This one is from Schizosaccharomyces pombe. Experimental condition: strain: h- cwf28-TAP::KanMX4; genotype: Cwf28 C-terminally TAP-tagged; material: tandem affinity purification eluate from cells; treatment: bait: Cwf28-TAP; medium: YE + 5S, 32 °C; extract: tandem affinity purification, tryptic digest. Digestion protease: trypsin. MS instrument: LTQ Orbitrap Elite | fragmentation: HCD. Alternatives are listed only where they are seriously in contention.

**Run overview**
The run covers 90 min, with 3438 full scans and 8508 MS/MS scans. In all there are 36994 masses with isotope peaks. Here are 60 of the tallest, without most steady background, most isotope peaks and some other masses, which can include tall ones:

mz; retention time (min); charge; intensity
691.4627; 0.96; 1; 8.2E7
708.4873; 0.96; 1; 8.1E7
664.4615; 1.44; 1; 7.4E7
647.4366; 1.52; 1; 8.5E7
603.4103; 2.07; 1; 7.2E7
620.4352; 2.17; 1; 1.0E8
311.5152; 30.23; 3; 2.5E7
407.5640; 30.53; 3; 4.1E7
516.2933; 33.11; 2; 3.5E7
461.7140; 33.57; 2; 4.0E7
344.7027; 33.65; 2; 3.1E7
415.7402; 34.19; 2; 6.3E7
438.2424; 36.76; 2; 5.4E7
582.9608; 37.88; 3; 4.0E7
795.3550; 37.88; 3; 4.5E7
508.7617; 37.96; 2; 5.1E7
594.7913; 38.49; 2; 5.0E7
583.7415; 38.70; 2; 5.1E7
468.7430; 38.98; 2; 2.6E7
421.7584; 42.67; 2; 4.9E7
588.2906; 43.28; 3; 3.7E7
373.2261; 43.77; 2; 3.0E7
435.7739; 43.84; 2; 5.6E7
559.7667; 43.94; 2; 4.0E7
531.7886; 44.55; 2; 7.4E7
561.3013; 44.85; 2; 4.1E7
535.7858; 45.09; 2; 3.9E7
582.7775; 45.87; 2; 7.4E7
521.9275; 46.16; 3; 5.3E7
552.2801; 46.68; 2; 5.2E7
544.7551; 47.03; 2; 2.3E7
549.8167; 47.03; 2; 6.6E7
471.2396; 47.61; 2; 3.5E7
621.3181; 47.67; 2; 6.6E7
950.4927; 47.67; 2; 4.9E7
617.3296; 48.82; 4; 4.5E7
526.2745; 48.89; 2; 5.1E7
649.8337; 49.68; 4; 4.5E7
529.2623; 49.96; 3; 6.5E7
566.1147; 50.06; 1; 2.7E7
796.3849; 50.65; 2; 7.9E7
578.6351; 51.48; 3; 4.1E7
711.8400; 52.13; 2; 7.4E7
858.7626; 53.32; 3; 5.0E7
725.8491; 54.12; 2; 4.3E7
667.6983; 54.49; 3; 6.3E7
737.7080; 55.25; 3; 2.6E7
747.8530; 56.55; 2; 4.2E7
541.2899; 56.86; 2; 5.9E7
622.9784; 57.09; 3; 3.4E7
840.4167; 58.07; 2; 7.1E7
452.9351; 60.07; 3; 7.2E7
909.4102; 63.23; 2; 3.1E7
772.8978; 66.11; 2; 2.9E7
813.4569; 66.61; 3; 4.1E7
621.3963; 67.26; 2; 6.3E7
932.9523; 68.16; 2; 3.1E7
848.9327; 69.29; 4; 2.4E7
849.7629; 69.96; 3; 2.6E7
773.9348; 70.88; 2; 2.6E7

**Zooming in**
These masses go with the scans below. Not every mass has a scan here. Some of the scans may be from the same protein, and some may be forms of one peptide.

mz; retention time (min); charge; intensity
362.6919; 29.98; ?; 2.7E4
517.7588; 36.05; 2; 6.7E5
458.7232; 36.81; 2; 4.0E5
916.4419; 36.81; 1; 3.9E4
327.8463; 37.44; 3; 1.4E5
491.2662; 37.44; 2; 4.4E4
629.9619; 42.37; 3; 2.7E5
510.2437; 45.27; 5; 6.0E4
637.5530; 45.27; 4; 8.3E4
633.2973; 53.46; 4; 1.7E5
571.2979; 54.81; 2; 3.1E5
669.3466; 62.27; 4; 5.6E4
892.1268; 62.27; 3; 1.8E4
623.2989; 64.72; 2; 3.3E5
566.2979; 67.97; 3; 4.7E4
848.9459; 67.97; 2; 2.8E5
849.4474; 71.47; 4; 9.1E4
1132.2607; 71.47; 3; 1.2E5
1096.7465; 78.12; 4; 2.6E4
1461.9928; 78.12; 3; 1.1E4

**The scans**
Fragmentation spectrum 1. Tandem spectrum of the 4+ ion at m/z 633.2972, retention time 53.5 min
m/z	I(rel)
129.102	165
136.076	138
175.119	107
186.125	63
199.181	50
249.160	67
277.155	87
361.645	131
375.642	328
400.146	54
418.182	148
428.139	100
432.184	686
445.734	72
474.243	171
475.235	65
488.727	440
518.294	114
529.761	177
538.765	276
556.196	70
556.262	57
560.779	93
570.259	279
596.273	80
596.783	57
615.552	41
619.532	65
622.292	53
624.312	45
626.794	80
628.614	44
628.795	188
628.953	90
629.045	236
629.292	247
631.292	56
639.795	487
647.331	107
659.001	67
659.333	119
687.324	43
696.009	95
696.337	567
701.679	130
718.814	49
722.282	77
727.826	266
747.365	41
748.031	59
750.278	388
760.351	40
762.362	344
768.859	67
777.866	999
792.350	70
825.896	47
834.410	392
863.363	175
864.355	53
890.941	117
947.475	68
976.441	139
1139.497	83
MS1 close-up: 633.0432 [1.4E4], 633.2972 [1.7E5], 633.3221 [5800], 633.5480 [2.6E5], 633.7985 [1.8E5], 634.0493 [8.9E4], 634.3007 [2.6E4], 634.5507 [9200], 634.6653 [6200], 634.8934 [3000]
Suggested sequence: C(+39.99)FHQGHLLYLSDEGKDETLER [70%]
What each peak is:
136.08	imm. Y
175.12	y(1)
186.13	int. GK
249.16	int. LY-CO
277.16	int. LY
375.64	b(6) 2+
400.15	a(3)
428.14	b(3)
432.18	b(7) 2+
445.73	y(7) 2+
474.24	y(8) 2+
488.73	b(8) 2+
518.29	y(4)
529.76	y(9)-H2O 2+
538.77	y(9) 2+
556.20	b(4)
560.78	y(19) 4+
570.26	b(9) 2+
596.27	y(10) 2+
626.79	b(10) 2+
628.61	b(16) 3+
628.80	prec-H2O 4+
628.95	b(16) 3+ 13C
629.05	prec-NH3 4+
629.29	prec-NH3 4+ 13C
631.29	y(11)-NH3 2+
639.80	y(11) 2+
647.33	y(5)
659.00	y(17) 3+
659.33	y(17) 3+ 13C
687.32	y(12)-H2O 2+
696.34	y(12) 2+
701.68	y(18) 3+
718.81	b(12)-H2O 2+
722.28	a(6)
727.83	b(12) 2+
747.37	y(19) 3+
750.28	b(6)
762.36	y(6)
768.86	y(13)-H2O 2+
777.87	y(13) 2+
792.35	b(13) 2+
825.90	y(14)-NH3 2+
834.41	y(14) 2+
863.36	b(7)
890.94	y(15) 2+
947.48	y(8)
976.44	b(8)
1139.50	b(9)

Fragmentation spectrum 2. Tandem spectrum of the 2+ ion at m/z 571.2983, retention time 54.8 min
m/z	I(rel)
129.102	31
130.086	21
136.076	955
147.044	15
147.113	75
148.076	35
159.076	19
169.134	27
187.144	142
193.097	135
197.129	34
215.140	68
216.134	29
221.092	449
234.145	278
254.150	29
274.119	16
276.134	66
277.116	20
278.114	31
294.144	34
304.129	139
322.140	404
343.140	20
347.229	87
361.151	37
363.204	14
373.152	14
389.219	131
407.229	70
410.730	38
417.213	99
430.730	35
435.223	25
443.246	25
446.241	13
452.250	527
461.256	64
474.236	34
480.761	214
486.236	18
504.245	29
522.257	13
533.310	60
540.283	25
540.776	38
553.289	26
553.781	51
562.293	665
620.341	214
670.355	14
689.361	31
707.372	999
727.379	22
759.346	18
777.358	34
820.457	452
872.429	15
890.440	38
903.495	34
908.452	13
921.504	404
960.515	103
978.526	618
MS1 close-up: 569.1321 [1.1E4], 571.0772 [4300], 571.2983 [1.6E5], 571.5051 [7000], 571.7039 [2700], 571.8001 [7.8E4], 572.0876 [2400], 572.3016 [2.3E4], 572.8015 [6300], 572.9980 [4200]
Suggested sequence: YGTLSSWISK [99%]
What each peak is:
129.10	y(1)-H2O
130.09	y(1)-NH3
136.08	imm. Y
147.11	y(1)
159.08	int. GT
187.14	int. TL-CO
193.10	a(2)
197.13	int. TL-H2O
215.14	int. TL
216.13	y(2)-H2O
221.09	b(2)
234.15	y(2)
274.12	int. SW
294.14	a(3)
304.13	b(3)-H2O
322.14	b(3)
343.14	int. SSW-H2O
347.23	y(3)
361.15	int. SSW
407.23	a(4)
410.73	y(7) 2+
417.21	b(4)-H2O
435.22	b(4)
452.25	y(8)-H2O 2+
461.26	y(8) 2+
474.24	int. LSSW
480.76	y(9)-H2O 2+
504.25	b(5)-H2O
522.26	b(5)
533.31	y(4)
562.29	prec-H2O 2+
620.34	y(5)
689.36	y(6)-H2O
707.37	y(6)
777.36	b(7)-H2O
820.46	y(7)
890.44	b(8)-H2O
903.50	y(8)-H2O
908.45	b(8)
921.50	y(8)
960.52	y(9)-H2O
978.53	y(9)

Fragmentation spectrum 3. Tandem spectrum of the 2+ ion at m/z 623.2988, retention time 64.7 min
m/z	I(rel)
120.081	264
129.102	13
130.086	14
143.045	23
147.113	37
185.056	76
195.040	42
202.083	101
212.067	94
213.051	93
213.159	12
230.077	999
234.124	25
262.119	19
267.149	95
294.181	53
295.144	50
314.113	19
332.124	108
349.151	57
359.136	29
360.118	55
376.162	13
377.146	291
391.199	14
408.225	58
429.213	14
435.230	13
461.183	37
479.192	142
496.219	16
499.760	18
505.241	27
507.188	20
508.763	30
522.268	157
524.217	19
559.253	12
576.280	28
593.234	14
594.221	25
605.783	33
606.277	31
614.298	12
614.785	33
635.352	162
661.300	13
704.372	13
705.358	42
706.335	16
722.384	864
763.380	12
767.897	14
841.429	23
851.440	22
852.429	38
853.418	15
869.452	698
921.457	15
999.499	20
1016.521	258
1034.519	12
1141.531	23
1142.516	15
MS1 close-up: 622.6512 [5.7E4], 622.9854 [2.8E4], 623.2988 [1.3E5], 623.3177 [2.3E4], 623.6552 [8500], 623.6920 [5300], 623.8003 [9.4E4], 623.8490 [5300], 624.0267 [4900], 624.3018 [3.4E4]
Suggested sequence: DNFFSLNNFK [99%]
What each peak is:
120.08	imm. F
129.10	y(1)-H2O
130.09	y(1)-NH3
147.11	y(1)
202.08	a(2)
212.07	b(2)-H2O
213.05	b(2)-NH3
230.08	b(2)
234.12	int. NF-CO
262.12	int. NF
267.15	int. FF-CO
294.18	y(2)
295.14	int. FF
349.15	a(3)
359.14	b(3)-H2O
360.12	b(3)-NH3
376.16	int. NNF
377.15	b(3)
391.20	y(3)-NH3
408.23	y(3)
429.21	int. SLNN
435.23	y(7) 2+
496.22	a(4)
499.76	y(8)-H2O 2+
505.24	y(4)-NH3
507.19	b(4)-NH3
508.76	y(8) 2+
522.27	y(4)
524.22	b(4)
593.23	b(5)-H2O
594.22	b(5)-NH3
614.30	prec-H2O 2+
614.79	prec-NH3 2+
635.35	y(5)
704.37	y(6)-H2O
705.36	y(6)-NH3
722.38	y(6)
851.44	y(7)-H2O
852.43	y(7)-NH3
869.45	y(7)
999.50	y(8)-NH3
1016.52	y(8)

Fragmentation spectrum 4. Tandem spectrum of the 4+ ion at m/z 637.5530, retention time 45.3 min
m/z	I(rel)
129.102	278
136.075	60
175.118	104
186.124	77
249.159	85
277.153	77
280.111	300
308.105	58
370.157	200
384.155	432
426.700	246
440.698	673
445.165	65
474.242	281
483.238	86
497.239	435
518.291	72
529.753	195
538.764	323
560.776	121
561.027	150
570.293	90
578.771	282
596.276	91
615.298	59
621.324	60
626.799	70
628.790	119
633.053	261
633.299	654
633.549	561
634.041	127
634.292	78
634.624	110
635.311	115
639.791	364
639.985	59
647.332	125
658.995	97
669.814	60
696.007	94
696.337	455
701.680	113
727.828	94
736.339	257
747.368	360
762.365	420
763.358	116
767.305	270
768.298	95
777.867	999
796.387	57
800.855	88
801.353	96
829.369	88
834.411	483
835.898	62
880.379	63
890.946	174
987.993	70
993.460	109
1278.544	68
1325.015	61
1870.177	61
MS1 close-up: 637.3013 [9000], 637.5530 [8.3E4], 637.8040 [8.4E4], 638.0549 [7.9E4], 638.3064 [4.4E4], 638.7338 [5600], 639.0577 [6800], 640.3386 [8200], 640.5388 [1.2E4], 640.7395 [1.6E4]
Suggested sequence: C(+57.02)FHQGHLLYLSDEGKDETLER [99%]
What each peak is:
136.08	imm. Y
175.12	y(1)
186.12	int. GK
249.16	int. LY-CO
277.15	int. LY
280.11	a(2)
308.11	b(2)
384.16	b(6) 2+
440.70	b(7) 2+
445.17	b(3)
474.24	y(8) 2+
497.24	b(8) 2+
518.29	y(4)
529.75	y(9)-H2O 2+
538.76	y(9) 2+
560.78	y(19) 4+
561.03	y(19) 4+ 13C
578.77	b(9) 2+
596.28	y(10) 2+
626.80	b(10)-NH3 2+
633.05	prec-H2O 4+
633.30	prec-NH3 4+
633.55	prec-NH3 4+ 13C
634.29	b(16) 3+
634.62	b(16) 3+ 13C
635.31	b(10) 2+
639.79	y(11) 2+
639.99	y(16) 3+
647.33	y(5)
659.00	y(17) 3+
669.81	b(11)-H2O 2+
696.34	y(12) 2+
701.68	y(18) 3+
727.83	b(12)-NH3 2+
736.34	b(12) 2+
747.37	y(19) 3+
762.37	y(6)
767.31	b(6)
777.87	y(13) 2+
796.39	y(20) 3+
800.86	b(13) 2+
801.35	b(13) 2+ 13C
829.37	b(14) 2+
834.41	y(14) 2+
880.38	b(7)
890.95	y(15) 2+
987.99	y(17) 2+
993.46	b(8)

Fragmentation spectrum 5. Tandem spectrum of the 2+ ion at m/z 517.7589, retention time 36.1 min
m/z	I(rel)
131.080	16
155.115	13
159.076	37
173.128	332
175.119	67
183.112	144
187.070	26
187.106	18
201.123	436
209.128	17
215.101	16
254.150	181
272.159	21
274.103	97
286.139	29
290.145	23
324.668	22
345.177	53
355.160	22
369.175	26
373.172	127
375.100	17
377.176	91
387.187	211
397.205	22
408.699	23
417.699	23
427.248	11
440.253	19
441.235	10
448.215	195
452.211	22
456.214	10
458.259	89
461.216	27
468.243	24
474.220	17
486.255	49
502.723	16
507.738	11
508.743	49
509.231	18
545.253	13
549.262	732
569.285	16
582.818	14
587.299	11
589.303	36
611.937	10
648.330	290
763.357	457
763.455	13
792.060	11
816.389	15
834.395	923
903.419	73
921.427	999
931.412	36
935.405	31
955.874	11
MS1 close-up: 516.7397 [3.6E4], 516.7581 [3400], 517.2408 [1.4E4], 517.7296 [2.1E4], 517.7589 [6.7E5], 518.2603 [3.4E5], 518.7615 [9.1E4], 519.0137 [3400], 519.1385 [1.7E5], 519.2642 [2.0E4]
Suggested sequence: ISADVTASDR [99%]
What each peak is:
131.08	int. SA-CO
159.08	int. SA
173.13	a(2)
175.12	y(1)
183.11	b(2)-H2O
187.07	int. AD
187.11	int. DV-CO
201.12	b(2)
215.10	int. DV
254.15	b(3)-H2O
272.16	b(3)
274.10	int. SAD
286.14	int. ADV
290.15	y(2)
324.67	y(6) 2+
369.18	b(4)-H2O
373.17	int. SADV
377.18	y(3)
387.19	b(4)
408.70	y(8)-H2O 2+
417.70	y(8) 2+
448.22	y(4)
452.21	y(9)-H2O 2+
458.26	a(5)
461.22	y(9) 2+
468.24	b(5)-H2O
486.26	b(5)
549.26	y(5)
587.30	b(6)
648.33	y(6)
763.36	y(7)
816.39	y(8)-H2O
834.40	y(8)
903.42	y(9)-H2O
921.43	y(9)

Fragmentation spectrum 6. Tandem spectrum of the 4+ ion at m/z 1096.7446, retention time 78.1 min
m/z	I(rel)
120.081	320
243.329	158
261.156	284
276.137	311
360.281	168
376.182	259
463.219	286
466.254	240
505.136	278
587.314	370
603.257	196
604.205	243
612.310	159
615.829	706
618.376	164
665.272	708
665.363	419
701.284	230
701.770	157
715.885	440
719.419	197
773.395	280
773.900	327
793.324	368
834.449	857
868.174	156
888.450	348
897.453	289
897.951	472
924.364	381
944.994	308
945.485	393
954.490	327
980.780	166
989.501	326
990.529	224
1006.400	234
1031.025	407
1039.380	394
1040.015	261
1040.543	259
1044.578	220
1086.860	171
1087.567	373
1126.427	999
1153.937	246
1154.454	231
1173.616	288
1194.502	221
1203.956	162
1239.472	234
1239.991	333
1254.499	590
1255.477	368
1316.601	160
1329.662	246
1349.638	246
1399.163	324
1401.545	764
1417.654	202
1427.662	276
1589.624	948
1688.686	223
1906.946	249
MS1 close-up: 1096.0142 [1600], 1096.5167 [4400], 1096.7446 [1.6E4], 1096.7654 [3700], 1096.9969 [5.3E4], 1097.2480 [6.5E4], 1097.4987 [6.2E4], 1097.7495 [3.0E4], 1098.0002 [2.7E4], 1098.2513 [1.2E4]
Suggested sequence: LLHGNALDPLEGVTDFTIATIC(+57.02)NDDVGMFQSDMQSDSDNK [99%]
What each peak is:
120.08	imm. F
261.16	y(2)
376.18	y(3)
463.22	y(4)
466.25	b(9) 2+
505.14	int. C(+57.02)NDD
587.31	b(11) 2+
615.83	b(12) 2+
665.27	y(6)
665.36	b(13) 2+
701.28	y(12) 2+
715.89	b(14) 2+
719.42	b(7)
773.40	b(15) 2+
773.90	b(15) 2+ 13C
793.32	y(7)
834.45	b(8)
888.45	b(17)-H2O 2+
897.45	b(17) 2+
897.95	b(17) 2+ 13C
924.36	y(8)
944.99	b(18)-H2O 2+
945.49	b(18)-NH3 2+
989.50	b(19) 2+
1031.03	b(20)-H2O 2+
1039.38	y(9)
1044.58	b(10)
1087.57	b(21)-H2O 2+
1126.43	y(10)
1173.62	b(11)
1203.96	y(21) 2+
1239.47	y(22) 2+
1254.50	y(11)
1401.55	y(12)
1589.62	y(14)
1688.69	y(15)

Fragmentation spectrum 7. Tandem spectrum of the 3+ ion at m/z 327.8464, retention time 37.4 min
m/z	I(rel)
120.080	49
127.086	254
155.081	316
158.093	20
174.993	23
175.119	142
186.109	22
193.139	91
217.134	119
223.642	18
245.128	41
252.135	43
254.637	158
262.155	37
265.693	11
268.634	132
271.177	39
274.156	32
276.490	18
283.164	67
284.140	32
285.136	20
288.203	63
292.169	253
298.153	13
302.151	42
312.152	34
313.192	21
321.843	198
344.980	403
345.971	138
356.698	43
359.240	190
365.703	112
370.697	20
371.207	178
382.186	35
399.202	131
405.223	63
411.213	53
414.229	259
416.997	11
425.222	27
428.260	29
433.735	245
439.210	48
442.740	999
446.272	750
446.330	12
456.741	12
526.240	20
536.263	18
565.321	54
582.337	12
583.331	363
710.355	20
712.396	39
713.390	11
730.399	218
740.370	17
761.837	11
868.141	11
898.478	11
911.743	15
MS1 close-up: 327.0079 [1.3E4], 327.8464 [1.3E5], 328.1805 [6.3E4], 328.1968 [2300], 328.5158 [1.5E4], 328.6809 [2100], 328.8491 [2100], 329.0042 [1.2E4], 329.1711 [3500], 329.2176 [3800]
Suggested sequence: PGPFHSALR [99%]
What each peak is:
120.08	imm. F
127.09	a(2)
155.08	b(2)
158.09	y(1)-NH3
175.12	y(1)
217.13	int. PF-CO
223.64	y(4) 2+
245.13	int. PF
252.14	b(3)
268.63	b(5) 2+
271.18	y(2)-NH3
276.49	y(7) 3+
283.16	y(5)-H2O 2+
285.14	int. FH
288.20	y(2)
292.17	y(5) 2+
302.15	int. GPF
312.15	b(6) 2+
321.84	prec-H2O 3+
356.70	y(6)-H2O 2+
359.24	y(3)
365.70	y(6) 2+
371.21	a(4)
382.19	int. PFH
399.20	b(4)
405.22	y(7)-H2O 2+
414.23	y(7) 2+
428.26	y(4)-H2O
433.74	y(8)-H2O 2+
439.21	int. GPFH
442.74	y(8) 2+
446.27	y(4)
536.26	b(5)
565.32	y(5)-H2O
583.33	y(5)
730.40	y(6)

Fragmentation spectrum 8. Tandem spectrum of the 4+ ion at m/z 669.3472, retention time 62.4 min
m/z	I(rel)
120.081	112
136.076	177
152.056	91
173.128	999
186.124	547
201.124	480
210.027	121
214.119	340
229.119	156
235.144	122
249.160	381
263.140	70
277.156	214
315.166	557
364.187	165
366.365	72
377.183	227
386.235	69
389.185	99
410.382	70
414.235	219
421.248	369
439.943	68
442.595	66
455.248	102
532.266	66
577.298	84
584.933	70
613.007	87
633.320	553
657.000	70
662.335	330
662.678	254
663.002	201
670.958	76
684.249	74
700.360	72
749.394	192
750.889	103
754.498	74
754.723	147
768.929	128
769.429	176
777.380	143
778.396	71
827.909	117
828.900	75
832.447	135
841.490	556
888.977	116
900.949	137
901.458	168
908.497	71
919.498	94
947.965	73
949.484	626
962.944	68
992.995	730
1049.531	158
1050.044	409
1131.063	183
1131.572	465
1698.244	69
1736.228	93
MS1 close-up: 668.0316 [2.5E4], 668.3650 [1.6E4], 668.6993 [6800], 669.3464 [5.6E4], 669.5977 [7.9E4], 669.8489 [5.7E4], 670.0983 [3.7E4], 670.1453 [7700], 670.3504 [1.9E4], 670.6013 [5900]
Suggested sequence: SINVYLSPFYYHSLAGLGEYRPK [90%]
What each peak is:
120.08	imm. F
136.08	imm. Y
173.13	a(2)
186.12	int. NV-CO
201.12	b(2)
214.12	int. NV
235.14	int. VY-CO
249.16	int. YL-CO
263.14	int. VY
277.16	int. YL
315.17	b(3)
364.19	int. YLS
377.18	int. NVY
414.24	b(4)
577.30	b(5)
633.32	y(16) 3+
662.34	y(17) 3+
749.39	y(6)
777.38	b(13)-H2O 2+
900.95	y(15) 2+
901.46	y(15) 2+ 13C
919.50	y(8)
949.48	y(16) 2+
993.00	y(17) 2+
1049.53	y(18) 2+
1131.06	y(19) 2+
1131.57	y(19) 2+ 13C

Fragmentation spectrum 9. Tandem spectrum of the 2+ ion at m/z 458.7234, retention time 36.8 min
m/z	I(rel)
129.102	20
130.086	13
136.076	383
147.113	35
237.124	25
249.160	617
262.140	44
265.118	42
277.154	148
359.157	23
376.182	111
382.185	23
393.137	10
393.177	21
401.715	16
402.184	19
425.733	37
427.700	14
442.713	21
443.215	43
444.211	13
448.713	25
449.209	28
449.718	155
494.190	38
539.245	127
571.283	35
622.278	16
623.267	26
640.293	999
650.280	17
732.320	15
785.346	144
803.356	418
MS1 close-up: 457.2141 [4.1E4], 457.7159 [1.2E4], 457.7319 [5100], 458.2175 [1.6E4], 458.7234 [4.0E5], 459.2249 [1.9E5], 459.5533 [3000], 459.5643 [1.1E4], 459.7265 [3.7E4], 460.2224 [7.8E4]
Suggested sequence: LYTYNDK [99%]
What each peak is:
129.10	y(1)-H2O
130.09	y(1)-NH3
136.08	imm. Y
147.11	y(1)
237.12	int. YT-CO
249.16	a(2)
262.14	y(2)
265.12	int. YT
277.15	b(2)
359.16	y(3)-NH3
376.18	y(3)
393.14	int. YND
393.18	y(6)-H2O 2+
402.18	y(6) 2+
449.72	prec-H2O 2+
494.19	int. TYND
539.25	y(4)
622.28	y(5)-H2O
623.27	y(5)-NH3
640.29	y(5)
785.35	y(6)-H2O
803.36	y(6)

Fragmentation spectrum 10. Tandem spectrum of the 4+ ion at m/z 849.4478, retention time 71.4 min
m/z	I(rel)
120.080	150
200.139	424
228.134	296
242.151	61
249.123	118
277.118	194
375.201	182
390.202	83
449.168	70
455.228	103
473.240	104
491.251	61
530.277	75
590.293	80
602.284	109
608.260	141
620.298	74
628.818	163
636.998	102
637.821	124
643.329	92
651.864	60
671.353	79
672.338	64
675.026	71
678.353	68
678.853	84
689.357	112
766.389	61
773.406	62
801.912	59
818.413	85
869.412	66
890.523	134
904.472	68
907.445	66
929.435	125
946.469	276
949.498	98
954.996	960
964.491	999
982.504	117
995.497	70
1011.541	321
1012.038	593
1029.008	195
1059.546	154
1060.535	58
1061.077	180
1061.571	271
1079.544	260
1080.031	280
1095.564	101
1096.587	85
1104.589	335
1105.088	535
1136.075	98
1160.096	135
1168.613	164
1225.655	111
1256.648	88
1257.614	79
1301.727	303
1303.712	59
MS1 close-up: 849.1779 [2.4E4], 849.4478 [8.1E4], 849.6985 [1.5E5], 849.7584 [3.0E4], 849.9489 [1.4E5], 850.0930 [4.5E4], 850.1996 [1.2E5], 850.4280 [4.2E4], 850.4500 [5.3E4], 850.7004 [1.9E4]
Suggested sequence: NLFNTVEQLQSVLPNC(+57.02)HVPSNLSTESLLIK [90%]
What each peak is:
120.08	imm. F
200.14	a(2)
228.13	b(2)
242.15	int. QL
375.20	b(3)
590.29	b(5)
608.26	int. PNC(+57.02)HV
637.00	y(17) 3+
671.35	b(6)-H2O
672.34	b(6)-NH3
689.36	b(6)
818.41	b(7)
890.52	y(8)
929.44	b(8)-NH3
946.47	b(8)
955.00	y(17) 2+
1011.54	y(18) 2+
1012.04	y(18) 2+ 13C
1059.55	b(9)
1061.08	y(19) 2+
1061.57	y(19) 2+ 13C
1095.56	y(20)-H2O 2+
1104.59	y(20) 2+
1105.09	y(20) 2+ 13C
1160.10	y(21)-NH3 2+
1168.61	y(21) 2+
1256.65	b(11)-H2O
1257.61	b(11)-NH3
1301.73	y(12)

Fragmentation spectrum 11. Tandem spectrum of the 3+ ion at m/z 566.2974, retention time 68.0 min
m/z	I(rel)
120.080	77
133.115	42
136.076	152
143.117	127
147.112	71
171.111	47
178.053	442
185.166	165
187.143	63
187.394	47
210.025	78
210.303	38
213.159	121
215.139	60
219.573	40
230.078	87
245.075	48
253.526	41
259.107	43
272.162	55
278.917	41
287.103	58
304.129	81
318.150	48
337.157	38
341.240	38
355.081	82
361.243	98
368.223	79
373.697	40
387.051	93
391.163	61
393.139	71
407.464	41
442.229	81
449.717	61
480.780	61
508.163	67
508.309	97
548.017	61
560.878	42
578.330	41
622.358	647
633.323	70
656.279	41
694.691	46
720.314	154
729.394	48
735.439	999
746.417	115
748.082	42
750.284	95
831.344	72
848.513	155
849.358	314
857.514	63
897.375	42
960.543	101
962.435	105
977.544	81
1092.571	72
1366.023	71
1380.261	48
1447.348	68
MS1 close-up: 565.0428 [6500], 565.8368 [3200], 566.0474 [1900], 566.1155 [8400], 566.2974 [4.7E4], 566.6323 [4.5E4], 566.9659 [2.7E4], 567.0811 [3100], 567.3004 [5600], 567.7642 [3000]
Suggested sequence: LVNDYDEIINFTLK [99%]
What each peak is:
120.08	imm. F
136.08	imm. Y
147.11	y(1)
185.17	a(2)
187.14	int. TL-CO
213.16	b(2)
215.14	int. TL
230.08	int. ND
245.08	int. DE
361.24	y(3)
368.22	y(6) 2+
393.14	int. NDY
442.23	b(4)
480.78	y(8)-NH3 2+
508.16	int. NDYD
508.31	y(4)
622.36	y(5)
720.31	b(6)
735.44	y(6)
831.34	b(7)-H2O
848.51	y(7)
849.36	b(7)
960.54	y(8)-NH3
962.44	b(8)

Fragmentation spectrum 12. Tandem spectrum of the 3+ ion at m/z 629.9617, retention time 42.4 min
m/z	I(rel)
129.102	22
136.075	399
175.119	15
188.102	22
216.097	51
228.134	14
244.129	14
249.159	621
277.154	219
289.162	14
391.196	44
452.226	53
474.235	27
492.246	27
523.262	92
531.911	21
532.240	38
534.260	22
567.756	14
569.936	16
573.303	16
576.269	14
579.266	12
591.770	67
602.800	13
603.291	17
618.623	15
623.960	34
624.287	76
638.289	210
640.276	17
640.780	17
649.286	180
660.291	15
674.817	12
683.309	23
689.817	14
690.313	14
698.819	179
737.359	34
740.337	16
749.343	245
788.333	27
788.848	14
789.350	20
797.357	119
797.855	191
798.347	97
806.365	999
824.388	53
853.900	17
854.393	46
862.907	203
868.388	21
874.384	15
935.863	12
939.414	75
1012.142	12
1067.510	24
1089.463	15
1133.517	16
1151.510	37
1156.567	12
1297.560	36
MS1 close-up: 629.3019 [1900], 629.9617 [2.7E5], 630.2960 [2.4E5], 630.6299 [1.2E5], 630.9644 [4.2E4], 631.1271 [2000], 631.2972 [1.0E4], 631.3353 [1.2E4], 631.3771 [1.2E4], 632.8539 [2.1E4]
Suggested sequence: YLNTVDDKDSVDAYNR [99%]
What each peak is:
136.08	imm. Y
175.12	y(1)
188.10	int. NT-CO
216.10	int. NT
228.13	int. LN
244.13	int. DK
249.16	a(2)
277.15	b(2)
289.16	y(2)
391.20	b(3)
452.23	y(3)
474.24	b(4)-H2O
492.25	b(4)
523.26	y(4)
534.26	y(9) 2+
567.76	b(10)-NH3 2+
573.30	b(5)-H2O
576.27	b(10) 2+
591.77	y(10) 2+
623.96	prec-H2O 3+
624.29	prec-NH3 3+
638.29	y(5)
640.28	y(11)-H2O 2+
640.78	y(11)-H2O 2+ 13C
649.29	y(11) 2+
683.31	b(12) 2+
689.82	y(12)-H2O 2+
690.31	y(12)-NH3 2+
698.82	y(12) 2+
737.36	y(6)
740.34	y(13)-H2O 2+
749.34	y(13) 2+
797.36	y(14)-H2O 2+
797.86	y(14)-NH3 2+
806.37	y(14) 2+
824.39	y(7)
853.90	y(15)-H2O 2+
854.39	y(15)-NH3 2+
862.91	y(15) 2+
939.41	y(8)
1067.51	y(9)
1133.52	b(10)-H2O
1151.51	b(10)
1297.56	y(11)

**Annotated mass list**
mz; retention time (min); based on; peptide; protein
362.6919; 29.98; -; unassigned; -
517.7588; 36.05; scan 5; ISADVTASDR; cwf11
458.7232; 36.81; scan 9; LYTYNDK; cwf11
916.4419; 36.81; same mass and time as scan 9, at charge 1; LYTYNDK; cwf11
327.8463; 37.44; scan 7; PGPFHSALR; cwf11
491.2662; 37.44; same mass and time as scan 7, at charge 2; PGPFHSALR; cwf11
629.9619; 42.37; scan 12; YLNTVDDKDSVDAYNR; cwf11
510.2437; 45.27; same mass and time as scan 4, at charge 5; C(+57.02)FHQGHLLYLSDEGKDETLER; cwf11
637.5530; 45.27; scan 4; C(+57.02)FHQGHLLYLSDEGKDETLER; cwf11
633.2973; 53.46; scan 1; C(+39.99)FHQGHLLYLSDEGKDETLER (uncertain); cwf11, if the peptide is right
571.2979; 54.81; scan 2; YGTLSSWISK; cwf11
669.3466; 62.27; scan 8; SINVYLSPFYYHSLAGLGEYRPK; cwf11
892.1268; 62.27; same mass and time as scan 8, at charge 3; SINVYLSPFYYHSLAGLGEYRPK; cwf11
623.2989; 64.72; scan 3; DNFFSLNNFK; cwf11
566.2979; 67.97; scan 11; LVNDYDEIINFTLK; cwf11
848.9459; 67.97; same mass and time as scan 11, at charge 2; LVNDYDEIINFTLK; cwf11
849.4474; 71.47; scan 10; NLFNTVEQLQSVLPNC(+57.02)HVPSNLSTESLLIK; cwf11
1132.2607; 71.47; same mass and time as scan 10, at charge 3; NLFNTVEQLQSVLPNC(+57.02)HVPSNLSTESLLIK; cwf11
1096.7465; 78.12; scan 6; LLHGNALDPLEGVTDFTIATIC(+57.02)NDDVGMFQSDMQSDSDNK; cwf11
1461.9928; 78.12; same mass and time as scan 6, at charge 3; LLHGNALDPLEGVTDFTIATIC(+57.02)NDDVGMFQSDMQSDSDNK; cwf11

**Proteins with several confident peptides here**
- Scans 2, 3, 4, 5, 6, 7, 8, 9, 10, 11 and 12: 11 peptides of Pre-mRNA-splicing factor cwf11 (cwf11, O94508). These scans cover residues 386-399, 475-484, 510-518, 542-604, 669-698, 706-715, 724-730, 796-826 and 869-884 of its 1284 residues. Scan 1 may belong here too.